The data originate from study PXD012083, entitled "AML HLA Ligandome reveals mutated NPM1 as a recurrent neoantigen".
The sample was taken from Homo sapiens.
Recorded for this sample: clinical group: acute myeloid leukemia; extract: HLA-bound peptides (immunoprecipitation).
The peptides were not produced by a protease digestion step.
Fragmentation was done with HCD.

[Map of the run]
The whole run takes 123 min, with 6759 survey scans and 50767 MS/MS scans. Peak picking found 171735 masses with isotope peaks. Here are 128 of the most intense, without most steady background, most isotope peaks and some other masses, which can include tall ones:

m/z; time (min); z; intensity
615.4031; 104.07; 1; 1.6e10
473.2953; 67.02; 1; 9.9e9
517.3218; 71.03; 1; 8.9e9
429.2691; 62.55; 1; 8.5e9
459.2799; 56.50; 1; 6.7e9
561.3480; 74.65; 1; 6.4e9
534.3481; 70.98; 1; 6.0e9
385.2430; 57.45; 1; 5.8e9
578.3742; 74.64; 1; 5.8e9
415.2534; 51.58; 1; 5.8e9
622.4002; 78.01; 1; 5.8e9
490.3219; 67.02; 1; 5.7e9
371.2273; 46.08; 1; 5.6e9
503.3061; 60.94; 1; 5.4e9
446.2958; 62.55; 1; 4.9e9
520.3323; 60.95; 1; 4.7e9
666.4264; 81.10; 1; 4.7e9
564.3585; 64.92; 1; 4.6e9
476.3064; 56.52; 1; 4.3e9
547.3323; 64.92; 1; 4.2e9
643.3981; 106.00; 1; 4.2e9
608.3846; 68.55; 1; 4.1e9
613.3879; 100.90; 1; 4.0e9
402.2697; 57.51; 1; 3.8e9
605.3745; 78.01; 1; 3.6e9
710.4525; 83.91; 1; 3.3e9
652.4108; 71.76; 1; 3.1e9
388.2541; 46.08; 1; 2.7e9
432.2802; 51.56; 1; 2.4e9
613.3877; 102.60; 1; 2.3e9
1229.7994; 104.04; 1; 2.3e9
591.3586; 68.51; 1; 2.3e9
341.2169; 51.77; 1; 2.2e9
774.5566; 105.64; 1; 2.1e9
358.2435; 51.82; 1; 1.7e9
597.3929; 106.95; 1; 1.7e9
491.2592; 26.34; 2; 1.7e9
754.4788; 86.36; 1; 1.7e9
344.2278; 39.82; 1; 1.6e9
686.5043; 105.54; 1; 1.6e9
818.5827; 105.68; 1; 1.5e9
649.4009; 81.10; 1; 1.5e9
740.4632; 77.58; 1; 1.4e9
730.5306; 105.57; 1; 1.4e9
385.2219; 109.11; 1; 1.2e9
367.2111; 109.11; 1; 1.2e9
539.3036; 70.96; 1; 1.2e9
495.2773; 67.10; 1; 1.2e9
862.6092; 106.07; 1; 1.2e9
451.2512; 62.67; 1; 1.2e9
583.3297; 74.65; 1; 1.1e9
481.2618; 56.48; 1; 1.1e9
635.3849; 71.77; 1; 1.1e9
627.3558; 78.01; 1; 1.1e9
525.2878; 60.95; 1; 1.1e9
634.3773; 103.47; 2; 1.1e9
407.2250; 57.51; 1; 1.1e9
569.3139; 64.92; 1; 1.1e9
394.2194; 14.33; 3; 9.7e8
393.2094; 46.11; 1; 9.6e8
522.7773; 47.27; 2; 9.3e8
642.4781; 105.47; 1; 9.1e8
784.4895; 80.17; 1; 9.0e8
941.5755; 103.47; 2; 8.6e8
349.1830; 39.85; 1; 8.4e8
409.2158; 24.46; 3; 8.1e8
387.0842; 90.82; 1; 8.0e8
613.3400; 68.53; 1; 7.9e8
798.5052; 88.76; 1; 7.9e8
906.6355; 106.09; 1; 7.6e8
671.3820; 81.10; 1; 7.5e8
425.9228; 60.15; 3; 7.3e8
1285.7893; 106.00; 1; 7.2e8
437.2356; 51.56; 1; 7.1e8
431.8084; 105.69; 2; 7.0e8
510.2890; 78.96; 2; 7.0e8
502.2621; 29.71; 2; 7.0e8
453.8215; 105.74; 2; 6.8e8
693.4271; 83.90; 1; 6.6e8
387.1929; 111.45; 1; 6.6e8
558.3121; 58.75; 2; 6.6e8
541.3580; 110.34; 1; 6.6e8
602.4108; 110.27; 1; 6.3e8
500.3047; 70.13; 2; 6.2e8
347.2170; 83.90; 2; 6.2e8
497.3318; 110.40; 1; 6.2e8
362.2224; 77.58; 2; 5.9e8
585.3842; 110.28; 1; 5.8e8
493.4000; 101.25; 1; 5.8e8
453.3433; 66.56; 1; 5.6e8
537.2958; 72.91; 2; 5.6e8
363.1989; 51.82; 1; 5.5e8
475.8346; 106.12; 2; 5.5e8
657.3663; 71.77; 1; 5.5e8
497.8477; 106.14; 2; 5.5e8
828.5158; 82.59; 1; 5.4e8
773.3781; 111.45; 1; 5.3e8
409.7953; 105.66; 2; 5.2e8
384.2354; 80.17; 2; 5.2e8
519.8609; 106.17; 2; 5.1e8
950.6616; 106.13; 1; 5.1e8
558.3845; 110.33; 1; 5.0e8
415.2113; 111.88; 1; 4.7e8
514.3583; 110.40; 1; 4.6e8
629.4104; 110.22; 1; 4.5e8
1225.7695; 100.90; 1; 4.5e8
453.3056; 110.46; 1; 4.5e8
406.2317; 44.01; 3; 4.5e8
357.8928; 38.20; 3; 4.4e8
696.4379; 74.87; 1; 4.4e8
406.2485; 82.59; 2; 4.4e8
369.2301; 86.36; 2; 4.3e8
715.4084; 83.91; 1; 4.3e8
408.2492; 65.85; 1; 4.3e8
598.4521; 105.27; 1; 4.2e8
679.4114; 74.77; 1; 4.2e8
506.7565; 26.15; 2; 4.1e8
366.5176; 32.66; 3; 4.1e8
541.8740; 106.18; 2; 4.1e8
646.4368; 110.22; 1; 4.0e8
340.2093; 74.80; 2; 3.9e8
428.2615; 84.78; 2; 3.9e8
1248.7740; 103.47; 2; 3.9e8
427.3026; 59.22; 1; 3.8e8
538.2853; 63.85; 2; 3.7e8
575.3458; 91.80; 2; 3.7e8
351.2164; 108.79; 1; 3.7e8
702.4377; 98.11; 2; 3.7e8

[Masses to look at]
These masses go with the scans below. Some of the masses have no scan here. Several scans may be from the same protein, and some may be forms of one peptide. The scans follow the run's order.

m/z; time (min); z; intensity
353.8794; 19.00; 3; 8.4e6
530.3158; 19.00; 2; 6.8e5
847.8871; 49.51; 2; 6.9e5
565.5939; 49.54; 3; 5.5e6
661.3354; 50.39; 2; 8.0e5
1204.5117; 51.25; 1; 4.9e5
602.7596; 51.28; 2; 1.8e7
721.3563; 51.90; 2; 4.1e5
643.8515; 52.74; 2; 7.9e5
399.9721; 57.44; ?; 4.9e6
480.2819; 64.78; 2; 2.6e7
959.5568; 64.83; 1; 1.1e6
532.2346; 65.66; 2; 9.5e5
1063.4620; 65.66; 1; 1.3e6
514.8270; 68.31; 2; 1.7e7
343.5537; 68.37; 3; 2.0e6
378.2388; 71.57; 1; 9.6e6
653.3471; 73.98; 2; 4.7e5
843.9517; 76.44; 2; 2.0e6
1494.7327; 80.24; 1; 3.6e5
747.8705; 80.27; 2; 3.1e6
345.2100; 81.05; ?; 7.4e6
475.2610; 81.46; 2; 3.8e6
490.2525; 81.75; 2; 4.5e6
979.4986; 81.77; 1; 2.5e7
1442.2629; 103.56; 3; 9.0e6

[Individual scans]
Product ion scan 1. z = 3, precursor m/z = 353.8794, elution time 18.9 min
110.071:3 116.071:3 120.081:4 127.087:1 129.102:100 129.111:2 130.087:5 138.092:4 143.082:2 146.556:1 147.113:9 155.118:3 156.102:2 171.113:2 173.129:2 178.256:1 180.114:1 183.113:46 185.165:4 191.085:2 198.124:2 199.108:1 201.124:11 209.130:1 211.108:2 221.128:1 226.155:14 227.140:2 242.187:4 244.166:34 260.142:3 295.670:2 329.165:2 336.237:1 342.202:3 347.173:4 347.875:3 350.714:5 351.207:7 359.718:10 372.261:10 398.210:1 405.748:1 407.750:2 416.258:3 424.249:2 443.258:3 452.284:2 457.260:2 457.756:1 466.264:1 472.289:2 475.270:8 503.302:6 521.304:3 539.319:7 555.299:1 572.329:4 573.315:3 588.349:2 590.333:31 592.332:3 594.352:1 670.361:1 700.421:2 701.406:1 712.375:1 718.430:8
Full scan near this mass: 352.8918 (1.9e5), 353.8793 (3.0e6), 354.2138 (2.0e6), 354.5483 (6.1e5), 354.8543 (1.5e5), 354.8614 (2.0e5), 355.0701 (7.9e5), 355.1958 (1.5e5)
Identified fragments: 147.113 = y1 +K, 244.166 = y2 +P, 372.261 = y3 +K, 503.302 = y4 +M, 590.333 = y5 +S, 295.670 = y5++, 718.430 = y6 +K, 359.718 = y6++, 416.258 = y7++ +I, 342.202 = b3 +EVI, 457.260 = b8++, 129.102 = y1-H2O, 130.087 = y1-NH3, 226.155 = y2-H2O, 227.140 = y2-NH3, 572.329 = y5-H2O, 700.421 = y6-H2O, 701.406 = y6-NH3, 350.714 = y6-H2O++, 351.207 = y6-NH3++, 407.750 = y7-NH3++, 211.108 = b2-H2O, 452.284 = b4-H2O, 539.319 = b5-H2O, 670.361 = b6-H2O, 201.124 = a2, 347.875 = precursor-H2O+++, 242.187 = internal-IK, 260.142 = internal-MK, 329.165 = internal-KSM-H2O, 347.173 = internal-KSM, 475.270 = internal-KSMK
Possible identities: {"EVIKSMKPK": "near certain"}

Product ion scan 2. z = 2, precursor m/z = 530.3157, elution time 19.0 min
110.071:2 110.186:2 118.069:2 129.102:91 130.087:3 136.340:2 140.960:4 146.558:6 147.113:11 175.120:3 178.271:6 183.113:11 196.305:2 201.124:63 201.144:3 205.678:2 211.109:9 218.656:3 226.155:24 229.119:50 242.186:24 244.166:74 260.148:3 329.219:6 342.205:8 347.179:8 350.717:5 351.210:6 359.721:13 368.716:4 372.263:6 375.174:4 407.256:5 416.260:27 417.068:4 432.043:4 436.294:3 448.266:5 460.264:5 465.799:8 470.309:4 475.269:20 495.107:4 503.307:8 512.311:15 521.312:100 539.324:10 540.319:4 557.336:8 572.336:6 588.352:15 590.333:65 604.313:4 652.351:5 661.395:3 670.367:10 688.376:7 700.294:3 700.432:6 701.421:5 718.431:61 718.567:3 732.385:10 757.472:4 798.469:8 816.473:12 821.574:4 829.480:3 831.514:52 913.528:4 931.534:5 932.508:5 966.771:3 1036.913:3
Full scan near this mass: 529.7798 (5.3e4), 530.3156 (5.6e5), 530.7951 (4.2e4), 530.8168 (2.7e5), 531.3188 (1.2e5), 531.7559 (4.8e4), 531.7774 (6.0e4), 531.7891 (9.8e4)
The same neutral mass as scan 1, at another charge and at about the same time. The peaks in common include scan 1's y1, y2, y3, y4, y5, y6, y6++ and y7++.
Identified fragments: 147.113 = y1 +K, 244.166 = y2 +P, 372.263 = y3 +K, 503.307 = y4 +M, 590.333 = y5 +S, 718.431 = y6 +K, 359.721 = y6++, 831.514 = y7 +I, 416.260 = y7++, 465.799 = y8++ +V, 229.119 = b2 +EV, 342.205 = b3 +I, 470.309 = b4 +K, 557.336 = b5 +S, 688.376 = b6 +M, 816.473 = b7 +K, 913.528 = b8 +P, 129.102 = y1-H2O, 130.087 = y1-NH3, 226.155 = y2-H2O, 572.336 = y5-H2O, 700.432 = y6-H2O, 350.717 = y6-H2O++, 351.210 = y6-NH3++, 407.256 = y7-H2O++, 211.109 = b2-H2O, 539.324 = b5-H2O, 670.367 = b6-H2O, 798.469 = b7-H2O, 448.266 = b8-H2O++, 201.124 = a2, 521.312 = precursor-H2O++, 242.186 = internal-IK, 329.219 = internal-IKS, 347.179 = internal-KSM, 460.264 = internal-IKSM
Possible identities: {"EVIKSMKPK": "near certain"}

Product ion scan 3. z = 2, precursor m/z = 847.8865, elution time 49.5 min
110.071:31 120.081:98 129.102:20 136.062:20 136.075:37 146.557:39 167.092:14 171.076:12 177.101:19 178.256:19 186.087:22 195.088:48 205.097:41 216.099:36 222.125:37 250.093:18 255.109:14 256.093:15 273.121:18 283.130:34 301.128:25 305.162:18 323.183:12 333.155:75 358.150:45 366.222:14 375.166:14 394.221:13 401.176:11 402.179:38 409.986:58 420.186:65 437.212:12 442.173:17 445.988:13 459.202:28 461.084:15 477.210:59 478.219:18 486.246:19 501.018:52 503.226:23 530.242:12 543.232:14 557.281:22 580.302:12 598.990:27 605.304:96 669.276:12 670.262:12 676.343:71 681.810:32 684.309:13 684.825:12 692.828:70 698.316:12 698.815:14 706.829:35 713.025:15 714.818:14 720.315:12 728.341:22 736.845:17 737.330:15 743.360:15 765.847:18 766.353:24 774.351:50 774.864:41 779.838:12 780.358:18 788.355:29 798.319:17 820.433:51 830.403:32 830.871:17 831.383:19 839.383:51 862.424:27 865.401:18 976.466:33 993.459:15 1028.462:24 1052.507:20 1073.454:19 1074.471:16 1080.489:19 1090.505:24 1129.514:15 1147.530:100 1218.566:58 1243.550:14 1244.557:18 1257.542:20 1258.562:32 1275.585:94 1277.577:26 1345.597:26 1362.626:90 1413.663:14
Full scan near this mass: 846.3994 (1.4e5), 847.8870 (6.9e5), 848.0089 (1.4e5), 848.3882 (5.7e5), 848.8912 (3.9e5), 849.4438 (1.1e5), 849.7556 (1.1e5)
Identified fragments: 283.130 = y2 +YT, 605.304 = y5 +KGH, 676.343 = y6 +A, 862.424 = y7 +W, 976.466 = y8 +N, 1090.505 = y9 +N, 1147.530 = y10 +G, 1362.626 = y13 +SGA, 681.810 = y13++, 774.351 = y15++ +GQ, 205.097 = b2 +FG, 333.155 = b3 +Q, 420.186 = b4 +S, 477.210 = b5 +G, 1218.566 = b12, 1275.585 = b13 +G, 706.829 = b14++ +H, 788.355 = b15++ +Y, 1129.514 = y10-H2O, 1345.597 = y13-NH3, 736.845 = y14-H2O++, 737.330 = y14-NH3++, 765.847 = y15-NH3++, 402.179 = b4-H2O, 459.202 = b5-H2O, 530.242 = b6-H2O, 1073.454 = b11-NH3, 1258.562 = b13-NH3, 698.316 = b14-NH3++, 779.838 = b15-NH3++, 177.101 = a2, 305.162 = a3, 839.383 = precursor-NH3++, 167.092 = internal-GH-CO, 186.087 = internal-GQ, 195.088 = internal-GH, 216.099 = internal-QS, 255.109 = internal-GQS-H2O, 273.121 = internal-GQS, 301.128 = internal-NW, 323.183 = internal-KGH, 358.150 = internal-GHY, 394.221 = internal-AKGH, 486.246 = internal-KGHY, 110.071 = Imm-H, 120.081 = Imm-F, 136.075 = Imm-Y, 698.815 = b14-NH3++ M+1, 766.353 = y15-NH3++ M+1
Possible identities: {"FGQSGAGNNWAKGHYT": "near certain"}

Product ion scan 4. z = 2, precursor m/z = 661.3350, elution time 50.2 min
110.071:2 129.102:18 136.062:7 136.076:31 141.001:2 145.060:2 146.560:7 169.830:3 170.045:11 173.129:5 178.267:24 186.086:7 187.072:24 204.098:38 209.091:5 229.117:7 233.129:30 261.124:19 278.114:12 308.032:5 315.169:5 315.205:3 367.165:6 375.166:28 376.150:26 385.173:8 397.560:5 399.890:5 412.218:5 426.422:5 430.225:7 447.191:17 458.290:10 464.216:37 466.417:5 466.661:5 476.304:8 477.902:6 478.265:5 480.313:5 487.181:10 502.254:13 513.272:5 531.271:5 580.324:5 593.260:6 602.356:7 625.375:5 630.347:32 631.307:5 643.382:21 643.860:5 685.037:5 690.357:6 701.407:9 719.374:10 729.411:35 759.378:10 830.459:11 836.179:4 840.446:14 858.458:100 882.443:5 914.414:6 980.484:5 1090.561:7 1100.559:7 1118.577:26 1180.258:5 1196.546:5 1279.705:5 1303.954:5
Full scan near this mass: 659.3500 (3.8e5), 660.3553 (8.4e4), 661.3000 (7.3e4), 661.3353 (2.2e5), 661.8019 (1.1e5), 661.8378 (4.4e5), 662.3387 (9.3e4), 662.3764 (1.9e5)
Identified fragments: 204.098 = y2 +NA, 367.165 = y3 +Y, 464.216 = y4 +P, 593.260 = y5 +E, 315.205 = b3 +KVS, 430.225 = b4 +D, 531.271 = b5 +T, 630.347 = b6 +V, 729.411 = b7 +V, 858.458 = b8 +E, 478.265 = b9++ +P, 1118.577 = b10 +Y, 186.086 = y2-H2O, 187.072 = y2-NH3, 447.191 = y4-NH3, 412.218 = b4-H2O, 513.272 = b5-H2O, 840.446 = b8-H2O, 1100.559 = b10-H2O, 602.356 = a6, 830.459 = a8, 229.117 = internal-VE, 233.129 = internal-PY-CO, 261.124 = internal-PY, 278.114 = internal-YN, 375.166 = internal-PYN, 136.076 = Imm-Y
Possible identities: {"KVSDTVVEPYNA": "near certain"}

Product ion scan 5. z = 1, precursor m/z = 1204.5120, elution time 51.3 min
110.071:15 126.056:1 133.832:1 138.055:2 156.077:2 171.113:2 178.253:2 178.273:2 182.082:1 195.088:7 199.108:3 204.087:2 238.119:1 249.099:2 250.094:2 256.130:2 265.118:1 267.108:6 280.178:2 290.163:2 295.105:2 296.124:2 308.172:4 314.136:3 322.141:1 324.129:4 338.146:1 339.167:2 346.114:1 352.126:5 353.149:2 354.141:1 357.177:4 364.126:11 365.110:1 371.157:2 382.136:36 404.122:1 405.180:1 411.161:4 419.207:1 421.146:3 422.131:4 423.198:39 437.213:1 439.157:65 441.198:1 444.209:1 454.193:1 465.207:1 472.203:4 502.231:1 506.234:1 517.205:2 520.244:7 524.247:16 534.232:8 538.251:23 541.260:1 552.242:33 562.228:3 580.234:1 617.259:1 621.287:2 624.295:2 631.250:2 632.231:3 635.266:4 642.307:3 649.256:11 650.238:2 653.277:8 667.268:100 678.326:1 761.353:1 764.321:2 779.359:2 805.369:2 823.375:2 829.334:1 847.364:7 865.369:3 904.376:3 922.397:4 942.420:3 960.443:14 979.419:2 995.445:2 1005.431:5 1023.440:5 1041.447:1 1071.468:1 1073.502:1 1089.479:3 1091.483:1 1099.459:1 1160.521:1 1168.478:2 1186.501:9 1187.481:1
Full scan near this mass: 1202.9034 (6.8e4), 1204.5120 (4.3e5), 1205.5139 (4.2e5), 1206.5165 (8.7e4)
Identified fragments: 182.082 = y1 +Y, 441.198 = y4 +TGT, 538.251 = y5 +P, 653.277 = y6 +D, 960.443 = y9 +HGI, 1089.479 = y10 +E, 382.136 = b3 +DEH, 439.157 = b4 +G, 552.242 = b5 +I, 667.268 = b6 +D, 764.321 = b7 +P, 865.369 = b8 +T, 922.397 = b9 +G, 1023.440 = b10 +T, 265.118 = y2-H2O, 322.141 = y3-H2O, 520.244 = y5-H2O, 635.266 = y6-H2O, 805.369 = y8-H2O, 1071.468 = y10-H2O, 534.232 = b5-H2O, 649.256 = b6-H2O, 847.364 = b8-H2O, 904.376 = b9-H2O, 1005.431 = b10-H2O, 354.141 = a3, 411.161 = a4, 524.247 = a5, 995.445 = a10, 1186.501 = precursor-H2O, 1187.481 = precursor-NH3, 171.113 = internal-GI, 195.088 = internal-HG, 199.108 = internal-PT, 238.119 = internal-PTG-H2O, 249.099 = internal-EH-H2O, 256.130 = internal-PTG, 267.108 = internal-EH, 296.124 = internal-DPT-H2O, 308.172 = internal-HGI, 314.136 = internal-DPT, 324.129 = internal-EHG, 357.177 = internal-PTGT, 371.157 = internal-DPTG, 423.198 = internal-HGID, 437.213 = internal-EHGI, 110.071 = Imm-H
Possible identities: {"DEHGIDPTGTY": "near certain"}

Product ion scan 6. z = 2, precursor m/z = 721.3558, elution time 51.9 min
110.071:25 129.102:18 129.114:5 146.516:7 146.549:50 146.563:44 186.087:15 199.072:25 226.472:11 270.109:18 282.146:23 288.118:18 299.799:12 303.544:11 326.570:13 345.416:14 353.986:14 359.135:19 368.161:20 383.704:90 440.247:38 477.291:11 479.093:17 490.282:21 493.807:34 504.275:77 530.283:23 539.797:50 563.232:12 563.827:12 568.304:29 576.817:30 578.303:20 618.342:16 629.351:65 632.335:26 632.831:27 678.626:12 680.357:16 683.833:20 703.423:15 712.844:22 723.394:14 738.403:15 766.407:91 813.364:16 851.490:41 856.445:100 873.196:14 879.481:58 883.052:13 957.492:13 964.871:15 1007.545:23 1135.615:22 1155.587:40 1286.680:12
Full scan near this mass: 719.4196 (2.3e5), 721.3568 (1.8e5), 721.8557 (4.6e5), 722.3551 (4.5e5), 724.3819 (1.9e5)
Identified fragments: 563.232 = y6, 813.364 = y8 +HI, 530.283 = b4, 629.351 = b5 +V, 766.407 = b6 +H, 383.704 = b6++, 879.481 = b7 +I, 440.247 = b7++, 1007.545 = b8 +Q, 504.275 = b8++, 539.797 = b9++ +A, 1135.615 = b10 +G, 568.304 = b10++, 632.335 = b11++ +Q, 683.833 = b12++ +C, 738.403 = a6, 851.490 = a7, 712.844 = precursor-NH3++, 186.087 = internal-GQ, 110.071 = Imm-H, 129.114 = Imm-R, 632.831 = b11++ M+1
Possible identities: {"MREIVHIQAGQCG": "toss-up", "MREIVHLQAGQCG": "toss-up"}

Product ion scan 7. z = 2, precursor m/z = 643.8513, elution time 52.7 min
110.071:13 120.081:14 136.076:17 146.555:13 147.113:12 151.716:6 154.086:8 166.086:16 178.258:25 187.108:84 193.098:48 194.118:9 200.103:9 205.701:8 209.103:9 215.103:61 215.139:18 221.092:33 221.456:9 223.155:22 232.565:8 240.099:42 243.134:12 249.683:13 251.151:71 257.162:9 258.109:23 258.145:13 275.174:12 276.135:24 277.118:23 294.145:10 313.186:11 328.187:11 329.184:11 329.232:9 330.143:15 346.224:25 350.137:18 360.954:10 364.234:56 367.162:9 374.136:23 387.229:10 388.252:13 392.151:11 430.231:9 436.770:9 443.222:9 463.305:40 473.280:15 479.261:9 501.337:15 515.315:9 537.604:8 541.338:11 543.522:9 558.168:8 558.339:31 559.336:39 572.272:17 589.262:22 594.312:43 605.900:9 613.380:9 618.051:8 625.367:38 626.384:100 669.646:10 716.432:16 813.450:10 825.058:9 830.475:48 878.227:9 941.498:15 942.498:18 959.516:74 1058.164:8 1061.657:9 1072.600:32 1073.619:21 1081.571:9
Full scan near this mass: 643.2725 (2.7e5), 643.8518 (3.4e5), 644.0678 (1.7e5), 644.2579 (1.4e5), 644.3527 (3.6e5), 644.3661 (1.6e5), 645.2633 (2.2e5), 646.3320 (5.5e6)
Identified fragments: 147.113 = y1 +K, 275.174 = y2 +Q, 388.252 = y3 +I, 501.337 = y4 +I, 716.432 = y6 +SQ, 830.475 = y7 +N, 959.516 = y8 +E, 1072.600 = y9 +I, 215.103 = b2 +DV, 328.187 = b3 +I, 257.162 = y2-H2O, 258.145 = y2-NH3, 813.450 = y7-NH3, 941.498 = y8-H2O, 942.498 = y8-NH3, 187.108 = a2, 329.184 = internal-SQI, 330.143 = internal-NSQ, 443.222 = internal-NSQI
Possible identities: {"DVIENSQIIQK": "near certain"}

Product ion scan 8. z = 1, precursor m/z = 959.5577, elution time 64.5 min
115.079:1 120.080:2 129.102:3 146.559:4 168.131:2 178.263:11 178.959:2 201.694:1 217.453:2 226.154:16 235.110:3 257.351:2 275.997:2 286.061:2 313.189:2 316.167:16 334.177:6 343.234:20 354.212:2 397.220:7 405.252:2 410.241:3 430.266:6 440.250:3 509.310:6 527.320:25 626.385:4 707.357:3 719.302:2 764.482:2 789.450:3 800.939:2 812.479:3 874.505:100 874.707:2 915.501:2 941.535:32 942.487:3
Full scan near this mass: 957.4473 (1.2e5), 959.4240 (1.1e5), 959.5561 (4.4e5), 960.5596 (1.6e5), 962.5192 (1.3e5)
Identified fragments: 343.234 = y3 +PKV, 430.266 = y4 +S, 527.320 = y5 +P, 626.385 = y6 +V, 812.479 = y8 +SV, 235.110 = b2 +FS, 334.177 = b3 +V, 509.310 = y5-H2O, 941.535 = precursor-H2O, 313.189 = internal-SPK, 410.241 = internal-PSPK, 120.080 = Imm-F
Possible identities: {"FSVVPSPKV": "near certain"}

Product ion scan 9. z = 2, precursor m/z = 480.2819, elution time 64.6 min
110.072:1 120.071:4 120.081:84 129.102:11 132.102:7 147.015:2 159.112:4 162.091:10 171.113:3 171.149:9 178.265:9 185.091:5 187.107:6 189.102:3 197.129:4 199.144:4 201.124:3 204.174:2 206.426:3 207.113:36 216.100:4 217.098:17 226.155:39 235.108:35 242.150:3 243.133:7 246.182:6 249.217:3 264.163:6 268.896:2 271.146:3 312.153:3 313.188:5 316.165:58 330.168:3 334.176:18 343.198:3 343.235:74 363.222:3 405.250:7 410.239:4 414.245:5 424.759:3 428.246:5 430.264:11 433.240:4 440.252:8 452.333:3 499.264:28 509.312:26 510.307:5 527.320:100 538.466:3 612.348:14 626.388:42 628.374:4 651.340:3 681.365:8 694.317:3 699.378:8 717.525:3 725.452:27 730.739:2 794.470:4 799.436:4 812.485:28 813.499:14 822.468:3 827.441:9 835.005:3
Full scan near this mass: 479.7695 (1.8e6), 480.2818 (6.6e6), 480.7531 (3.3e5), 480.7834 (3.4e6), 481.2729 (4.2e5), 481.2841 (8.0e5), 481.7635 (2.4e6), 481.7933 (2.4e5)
The same neutral mass as scan 8, in a different charge state and at about the same time. Shared peaks include scan 8's b2, b3, y3, y4, y5, y6 and y8.
Identified fragments: 246.182 = y2 +KV, 343.235 = y3 +P, 430.264 = y4 +S, 527.320 = y5 +P, 264.163 = y5++, 626.388 = y6 +V, 725.452 = y7 +V, 812.485 = y8 +S, 235.108 = b2 +FS, 334.176 = b3 +V, 433.240 = b4 +V, 509.312 = y5-H2O, 794.470 = y8-H2O, 217.098 = b2-H2O, 316.165 = b3-H2O, 207.113 = a2, 405.250 = a4, 159.112 = internal-SV-CO, 171.149 = internal-VV-CO, 185.091 = internal-PS, 187.107 = internal-SV, 197.129 = internal-VP, 199.144 = internal-VV, 226.155 = internal-PK, 313.188 = internal-SPK, 410.239 = internal-PSPK, 120.081 = Imm-F
Possible identities: {"FSVVPSPKV": "near certain"}

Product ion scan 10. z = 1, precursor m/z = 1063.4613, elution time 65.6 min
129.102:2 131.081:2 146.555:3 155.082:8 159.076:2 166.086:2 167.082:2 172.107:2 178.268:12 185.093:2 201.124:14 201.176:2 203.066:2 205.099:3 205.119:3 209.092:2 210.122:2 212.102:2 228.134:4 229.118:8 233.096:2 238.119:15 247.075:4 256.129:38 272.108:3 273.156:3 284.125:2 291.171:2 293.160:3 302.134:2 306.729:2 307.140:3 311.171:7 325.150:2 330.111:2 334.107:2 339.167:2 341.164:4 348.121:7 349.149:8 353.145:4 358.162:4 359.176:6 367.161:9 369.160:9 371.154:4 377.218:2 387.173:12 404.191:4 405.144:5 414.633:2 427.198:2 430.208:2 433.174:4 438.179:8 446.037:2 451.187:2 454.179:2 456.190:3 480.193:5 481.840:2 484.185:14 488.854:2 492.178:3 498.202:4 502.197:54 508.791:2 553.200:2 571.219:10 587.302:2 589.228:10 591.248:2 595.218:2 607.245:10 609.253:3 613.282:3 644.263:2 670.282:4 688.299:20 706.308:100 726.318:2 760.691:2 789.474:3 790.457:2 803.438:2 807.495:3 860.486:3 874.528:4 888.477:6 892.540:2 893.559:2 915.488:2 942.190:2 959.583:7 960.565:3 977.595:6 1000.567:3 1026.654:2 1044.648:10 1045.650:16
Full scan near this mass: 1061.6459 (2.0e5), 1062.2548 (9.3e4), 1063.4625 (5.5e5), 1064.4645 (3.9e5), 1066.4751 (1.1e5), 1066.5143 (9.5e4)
Identified fragments: 205.119 = y2 +SV, 451.187 = y4 +MD, 609.253 = y6 +GT, 706.308 = y7 +P, 229.118 = b2 +DL, 358.162 = b3 +E, 613.282 = b6 +PGT, 302.134 = y3-H2O, 433.174 = y4-H2O, 591.248 = y6-H2O, 688.299 = y7-H2O, 726.318 = b7-H2O, 201.124 = a2, 238.119 = internal-PGT-H2O, 256.129 = internal-PGT, 284.125 = internal-EPG, 330.111 = internal-TMD-H2O, 334.107 = internal-MDS, 348.121 = internal-TMD, 405.144 = internal-GTMD, 502.197 = internal-PGTMD, 589.228 = internal-PGTMDS
Possible identities: {"DLEPGTMDSV": "very likely"}

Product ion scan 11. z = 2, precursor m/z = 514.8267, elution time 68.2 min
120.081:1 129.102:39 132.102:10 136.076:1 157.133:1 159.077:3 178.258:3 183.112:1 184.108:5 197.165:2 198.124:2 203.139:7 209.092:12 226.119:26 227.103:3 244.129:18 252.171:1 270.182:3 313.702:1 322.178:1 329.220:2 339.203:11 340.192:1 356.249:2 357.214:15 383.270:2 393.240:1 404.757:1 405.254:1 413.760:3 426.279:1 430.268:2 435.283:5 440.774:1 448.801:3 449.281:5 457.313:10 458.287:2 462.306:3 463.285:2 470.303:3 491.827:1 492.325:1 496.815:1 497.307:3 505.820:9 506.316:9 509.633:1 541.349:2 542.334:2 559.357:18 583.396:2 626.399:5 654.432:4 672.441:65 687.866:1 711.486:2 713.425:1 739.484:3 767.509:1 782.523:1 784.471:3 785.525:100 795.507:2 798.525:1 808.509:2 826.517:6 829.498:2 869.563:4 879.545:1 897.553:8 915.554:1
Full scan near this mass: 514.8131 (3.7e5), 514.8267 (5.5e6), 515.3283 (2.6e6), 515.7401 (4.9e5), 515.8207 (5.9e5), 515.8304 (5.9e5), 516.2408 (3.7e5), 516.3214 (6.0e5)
Identified fragments: 132.102 = y1 +L, 203.139 = y2 +A, 559.357 = y5 +RIS, 672.441 = y6 +I, 785.525 = y7 +L, 457.313 = y8++ +K, 244.129 = b2 +DK, 357.214 = b3 +L, 470.303 = b4 +I, 626.399 = b5 +R, 313.702 = b5++, 739.484 = b6 +I, 826.517 = b7 +S, 413.760 = b7++, 897.553 = b8 +A, 449.281 = b8++, 541.349 = y5-H2O, 542.334 = y5-NH3, 654.432 = y6-H2O, 767.509 = y7-H2O, 448.801 = y8-NH3++, 226.119 = b2-H2O, 227.103 = b2-NH3, 339.203 = b3-H2O, 808.509 = b7-H2O, 404.757 = b7-H2O++, 879.545 = b8-H2O, 329.220 = a3, 711.486 = a6, 798.525 = a7, 869.563 = a8, 505.820 = precursor-H2O++, 506.316 = precursor-NH3++, 159.077 = internal-SA, 405.254 = b7-H2O++ M+1
Possible identities: {"DKLIRISAL": "near certain"}

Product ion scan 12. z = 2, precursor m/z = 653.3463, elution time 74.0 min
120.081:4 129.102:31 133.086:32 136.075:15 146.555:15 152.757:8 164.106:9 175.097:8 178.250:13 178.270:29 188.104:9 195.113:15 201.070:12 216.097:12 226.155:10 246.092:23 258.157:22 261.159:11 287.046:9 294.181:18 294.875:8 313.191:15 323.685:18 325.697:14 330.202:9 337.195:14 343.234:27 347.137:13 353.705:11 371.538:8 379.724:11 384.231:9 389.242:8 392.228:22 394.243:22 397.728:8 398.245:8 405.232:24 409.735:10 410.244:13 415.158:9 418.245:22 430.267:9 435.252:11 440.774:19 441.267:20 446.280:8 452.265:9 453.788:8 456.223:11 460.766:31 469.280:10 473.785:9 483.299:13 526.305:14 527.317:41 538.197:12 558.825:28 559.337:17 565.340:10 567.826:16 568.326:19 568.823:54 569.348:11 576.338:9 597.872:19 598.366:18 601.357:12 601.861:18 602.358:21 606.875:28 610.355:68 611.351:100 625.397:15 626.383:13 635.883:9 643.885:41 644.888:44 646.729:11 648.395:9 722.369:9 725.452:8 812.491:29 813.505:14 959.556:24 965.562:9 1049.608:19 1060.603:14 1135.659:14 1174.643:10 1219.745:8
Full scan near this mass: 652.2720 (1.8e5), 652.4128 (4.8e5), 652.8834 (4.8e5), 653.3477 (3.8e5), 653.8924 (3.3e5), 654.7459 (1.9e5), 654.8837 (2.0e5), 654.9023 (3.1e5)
Against scan 8, this peptide measures about 346.13 Da heavier. Shared peaks include that scan's y3, y4, y5, y6 and y8.
Identified fragments: 343.234 = y3 +PKV, 430.267 = y4 +S, 527.317 = y5 +P, 626.383 = y6 +V, 725.452 = y7 +V, 812.491 = y8 +S, 959.556 = y9 +F, 1060.603 = y10 +T, 1174.643 = y11 +N, 246.092 = b2 +MN, 347.137 = b3 +T, 120.081 = Imm-F
Possible identities: {"MNTFSVVPSPKV": "very likely"}

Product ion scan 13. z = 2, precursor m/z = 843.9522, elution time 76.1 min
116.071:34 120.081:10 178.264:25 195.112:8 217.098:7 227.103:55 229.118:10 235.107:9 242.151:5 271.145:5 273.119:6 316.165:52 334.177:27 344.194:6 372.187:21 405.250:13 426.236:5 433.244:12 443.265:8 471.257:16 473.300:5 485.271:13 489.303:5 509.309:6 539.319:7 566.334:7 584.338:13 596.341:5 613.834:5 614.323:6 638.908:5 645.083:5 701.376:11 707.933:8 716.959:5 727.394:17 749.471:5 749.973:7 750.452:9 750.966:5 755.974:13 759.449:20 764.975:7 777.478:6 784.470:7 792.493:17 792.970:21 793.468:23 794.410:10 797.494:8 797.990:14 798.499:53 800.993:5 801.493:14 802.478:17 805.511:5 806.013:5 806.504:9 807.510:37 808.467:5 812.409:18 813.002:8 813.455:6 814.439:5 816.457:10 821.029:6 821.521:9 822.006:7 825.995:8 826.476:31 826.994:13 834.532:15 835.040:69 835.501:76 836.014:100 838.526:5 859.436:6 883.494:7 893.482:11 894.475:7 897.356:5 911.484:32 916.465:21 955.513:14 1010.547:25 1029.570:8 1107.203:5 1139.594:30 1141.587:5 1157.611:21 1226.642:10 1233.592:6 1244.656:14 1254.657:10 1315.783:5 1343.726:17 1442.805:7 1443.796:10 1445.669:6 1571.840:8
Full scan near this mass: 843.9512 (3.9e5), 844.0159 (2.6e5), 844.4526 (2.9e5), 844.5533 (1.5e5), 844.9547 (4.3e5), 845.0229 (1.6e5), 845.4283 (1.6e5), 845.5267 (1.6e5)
Against scan 8, this peptide measures about 727.34 Da heavier. Shared peaks include scan 8's b2 and b3. Moved by the same mass: that scan's y4 to 1157.611 (y11 here), y5 to 1254.657 (y12 here).
Identified fragments: 116.071 = y1 +P, 1157.611 = y11, 1254.657 = y12 +P, 235.107 = b2 +FS, 334.177 = b3 +V, 433.244 = b4 +V, 1244.656 = b12, 1343.726 = b13 +V, 1442.805 = b14 +V, 1571.840 = b15 +E, 227.103 = y2-H2O, 955.513 = y9-H2O, 1139.594 = y11-H2O, 217.098 = b2-H2O, 316.165 = b3-H2O, 1226.642 = b12-H2O, 613.834 = b12-H2O++, 614.323 = b12-NH3++, 405.250 = a4, 509.309 = internal-PSPKV, 596.341 = internal-PSPKVS, 120.081 = Imm-F
Possible identities: {"FSVVPSPKVSDTVVEP": "near certain"}

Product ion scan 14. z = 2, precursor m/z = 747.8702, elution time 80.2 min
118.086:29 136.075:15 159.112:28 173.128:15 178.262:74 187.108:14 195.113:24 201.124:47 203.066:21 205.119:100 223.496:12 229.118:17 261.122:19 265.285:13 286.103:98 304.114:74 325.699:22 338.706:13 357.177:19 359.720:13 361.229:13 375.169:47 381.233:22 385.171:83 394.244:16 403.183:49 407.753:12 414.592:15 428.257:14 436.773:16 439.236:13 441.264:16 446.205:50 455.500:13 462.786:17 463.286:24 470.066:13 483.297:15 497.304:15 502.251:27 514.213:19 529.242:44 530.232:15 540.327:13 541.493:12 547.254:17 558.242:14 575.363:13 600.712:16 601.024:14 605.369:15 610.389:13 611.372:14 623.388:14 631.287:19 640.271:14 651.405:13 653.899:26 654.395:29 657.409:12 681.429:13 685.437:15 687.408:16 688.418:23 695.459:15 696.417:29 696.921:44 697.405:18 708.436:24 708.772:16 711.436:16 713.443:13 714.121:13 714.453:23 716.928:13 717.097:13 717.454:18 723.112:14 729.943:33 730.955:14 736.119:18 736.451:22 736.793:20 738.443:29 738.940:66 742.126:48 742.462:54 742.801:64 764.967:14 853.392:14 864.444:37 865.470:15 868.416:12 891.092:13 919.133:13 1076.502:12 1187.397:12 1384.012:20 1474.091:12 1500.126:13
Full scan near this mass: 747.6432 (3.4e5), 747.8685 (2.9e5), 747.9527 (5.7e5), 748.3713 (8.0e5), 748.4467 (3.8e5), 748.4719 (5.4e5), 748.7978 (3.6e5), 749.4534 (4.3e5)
Identified fragments: 118.086 = y1 +V, 205.119 = y2 +S, 864.444 = y8, 203.066 = b2 +SD, 304.114 = b3 +T, 403.183 = b4 +V, 502.251 = b5 +V, 631.287 = b6 +E, 1076.502 = b10, 187.108 = y2-H2O, 286.103 = b3-H2O, 385.171 = b4-H2O, 375.169 = internal-PYN, 446.205 = internal-PYNA, 547.254 = internal-PYNAT, 136.075 = Imm-Y
Possible identities: {"SDTVVEPYNATLSV": "near certain"}

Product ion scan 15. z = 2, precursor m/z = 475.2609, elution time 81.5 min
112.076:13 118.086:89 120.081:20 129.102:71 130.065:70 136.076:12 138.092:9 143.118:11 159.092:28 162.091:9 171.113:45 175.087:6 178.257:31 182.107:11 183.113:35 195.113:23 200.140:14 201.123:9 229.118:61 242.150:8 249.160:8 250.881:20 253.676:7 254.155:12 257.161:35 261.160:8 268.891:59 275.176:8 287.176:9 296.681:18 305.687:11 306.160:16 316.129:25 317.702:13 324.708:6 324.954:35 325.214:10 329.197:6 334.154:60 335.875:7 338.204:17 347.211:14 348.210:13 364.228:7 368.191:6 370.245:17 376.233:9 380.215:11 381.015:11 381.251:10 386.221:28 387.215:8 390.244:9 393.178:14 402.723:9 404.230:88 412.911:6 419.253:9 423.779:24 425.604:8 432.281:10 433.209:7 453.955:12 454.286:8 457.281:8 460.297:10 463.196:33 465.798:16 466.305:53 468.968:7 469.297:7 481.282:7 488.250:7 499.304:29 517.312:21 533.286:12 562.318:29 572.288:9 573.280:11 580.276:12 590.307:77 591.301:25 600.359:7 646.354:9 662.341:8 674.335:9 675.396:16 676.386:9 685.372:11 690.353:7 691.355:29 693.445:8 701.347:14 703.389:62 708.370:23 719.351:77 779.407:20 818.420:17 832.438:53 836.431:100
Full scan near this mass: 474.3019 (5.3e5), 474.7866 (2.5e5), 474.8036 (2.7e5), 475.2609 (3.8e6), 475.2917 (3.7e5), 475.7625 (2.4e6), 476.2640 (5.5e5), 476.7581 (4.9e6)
Identified fragments: 118.086 = y1 +V, 433.209 = y3 +WE, 580.276 = y4 +F, 708.370 = y5 +K, 779.407 = y6 +A, 836.431 = y7 +G, 171.113 = b2 +IG, 242.150 = b3 +A, 370.245 = b4 +K, 517.312 = b5 +F, 703.389 = b6 +W, 832.438 = b7 +E, 229.118 = y2-H2O, 690.353 = y5-H2O, 691.355 = y5-NH3, 818.420 = y7-H2O, 499.304 = b5-H2O, 685.372 = b6-H2O, 143.118 = a2, 675.396 = a6, 257.161 = internal-GAK, 404.230 = internal-GAKF, 463.196 = internal-FWE, 533.286 = internal-AKFW, 120.081 = Imm-F, 159.092 = Imm-W
Possible identities: {"IGAKFWEV": "near certain"}

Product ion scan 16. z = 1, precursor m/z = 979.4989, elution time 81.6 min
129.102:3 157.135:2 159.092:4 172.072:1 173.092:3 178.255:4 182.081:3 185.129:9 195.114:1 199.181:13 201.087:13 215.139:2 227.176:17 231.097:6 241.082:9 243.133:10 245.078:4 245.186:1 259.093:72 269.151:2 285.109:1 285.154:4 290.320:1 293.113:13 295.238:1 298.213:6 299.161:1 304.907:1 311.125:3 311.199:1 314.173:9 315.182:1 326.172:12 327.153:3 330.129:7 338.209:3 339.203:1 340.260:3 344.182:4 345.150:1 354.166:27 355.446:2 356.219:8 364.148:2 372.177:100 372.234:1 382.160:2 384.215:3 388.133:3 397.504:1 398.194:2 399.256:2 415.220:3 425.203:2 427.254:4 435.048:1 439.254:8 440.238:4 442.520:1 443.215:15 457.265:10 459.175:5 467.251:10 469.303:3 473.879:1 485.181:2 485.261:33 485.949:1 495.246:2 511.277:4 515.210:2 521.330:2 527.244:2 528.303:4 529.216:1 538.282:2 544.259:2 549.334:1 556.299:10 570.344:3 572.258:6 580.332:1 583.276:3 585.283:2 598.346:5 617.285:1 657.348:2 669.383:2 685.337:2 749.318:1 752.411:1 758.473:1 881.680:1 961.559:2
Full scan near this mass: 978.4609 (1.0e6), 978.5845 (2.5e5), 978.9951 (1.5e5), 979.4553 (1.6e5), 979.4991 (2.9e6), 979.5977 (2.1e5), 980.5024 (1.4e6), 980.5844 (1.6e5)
Identified fragments: 182.081 = y1 +Y, 311.125 = y2 +E, 382.160 = y3 +A, 495.246 = y4 +I, 259.093 = b2 +EE, 372.177 = b3 +I, 485.261 = b4 +I, 598.346 = b5 +I, 669.383 = b6 +A, 293.113 = y2-H2O, 364.148 = y3-H2O, 467.251 = b4-H2O, 580.332 = b5-H2O, 231.097 = a2, 344.182 = a3, 457.265 = a4, 157.135 = internal-IA-CO, 173.092 = internal-AE-CO, 185.129 = internal-IA, 199.181 = internal-II-CO, 201.087 = internal-AE, 215.139 = internal-EI-CO, 227.176 = internal-II, 243.133 = internal-EI, 298.213 = internal-IIA, 314.173 = internal-IAE, 338.209 = internal-EII-H2O, 340.260 = internal-III, 356.219 = internal-EII, 427.254 = internal-IIAE, 469.303 = internal-EIII
Possible identities: {"EEIIIAEY": "near certain"}

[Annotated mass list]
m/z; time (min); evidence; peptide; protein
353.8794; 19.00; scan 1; EVIKSMKPK; EXOSC8
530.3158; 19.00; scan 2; EVIKSMKPK; EXOSC8
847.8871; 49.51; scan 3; FGQSGAGNNWAKGHYT; TUBB (or a close relative)
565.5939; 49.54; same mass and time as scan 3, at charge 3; FGQSGAGNNWAKGHYT; TUBB (or a close relative)
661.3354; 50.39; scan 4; KVSDTVVEPYNA; TUBB (or a close relative)
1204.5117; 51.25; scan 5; DEHGIDPTGTY; TUBB (or a close relative)
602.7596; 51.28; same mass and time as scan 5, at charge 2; DEHGIDPTGTY; TUBB (or a close relative)
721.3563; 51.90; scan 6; MREIVHIQAGQCG (I or L uncertain); TUBB (or a close relative)
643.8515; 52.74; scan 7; DVIENSQIIQK; EXOSC8
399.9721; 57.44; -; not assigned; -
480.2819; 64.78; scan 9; FSVVPSPKV; TUBB (or a close relative)
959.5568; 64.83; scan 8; FSVVPSPKV; TUBB (or a close relative)
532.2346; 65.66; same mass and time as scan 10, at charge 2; DLEPGTMDSV; TUBB (or a close relative)
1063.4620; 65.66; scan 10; DLEPGTMDSV; TUBB (or a close relative)
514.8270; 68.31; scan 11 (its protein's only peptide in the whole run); DKLIRISAL; TGM5 (rests on one peptide)
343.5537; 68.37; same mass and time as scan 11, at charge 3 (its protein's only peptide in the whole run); DKLIRISAL; TGM5 (rests on one peptide)
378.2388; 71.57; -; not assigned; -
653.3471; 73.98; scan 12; MNTFSVVPSPKV; TUBB (or a close relative)
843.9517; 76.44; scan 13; FSVVPSPKVSDTVVEP; TUBB (or a close relative)
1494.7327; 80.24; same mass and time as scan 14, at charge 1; SDTVVEPYNATLSV; TUBB (or a close relative)
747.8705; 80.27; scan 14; SDTVVEPYNATLSV; TUBB (or a close relative)
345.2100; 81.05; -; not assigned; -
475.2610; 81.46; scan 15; IGAKFWEV; TUBB (or a close relative)
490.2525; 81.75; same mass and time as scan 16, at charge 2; EEIIIAEY; NUB1
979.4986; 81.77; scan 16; EEIIIAEY; NUB1
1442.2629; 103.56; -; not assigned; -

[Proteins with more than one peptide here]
- Scans 1, 2 and 7: 2 peptides of Exosome complex component RRP43 (EXOSC8, Q96B26). These scans cover residues 111-121 and 268-276 of its 276 residues.
- Scans 3, 4, 5, 6, 8, 9, 10, 12, 13, 14 and 15: 10 peptides of Tubulin beta chain (TUBB, P07437). These scans cover residues 1-13, 16-23, 26-36, 67-76, 92-107 and 164-189 of its 444 residues. Each could also come from a close relative.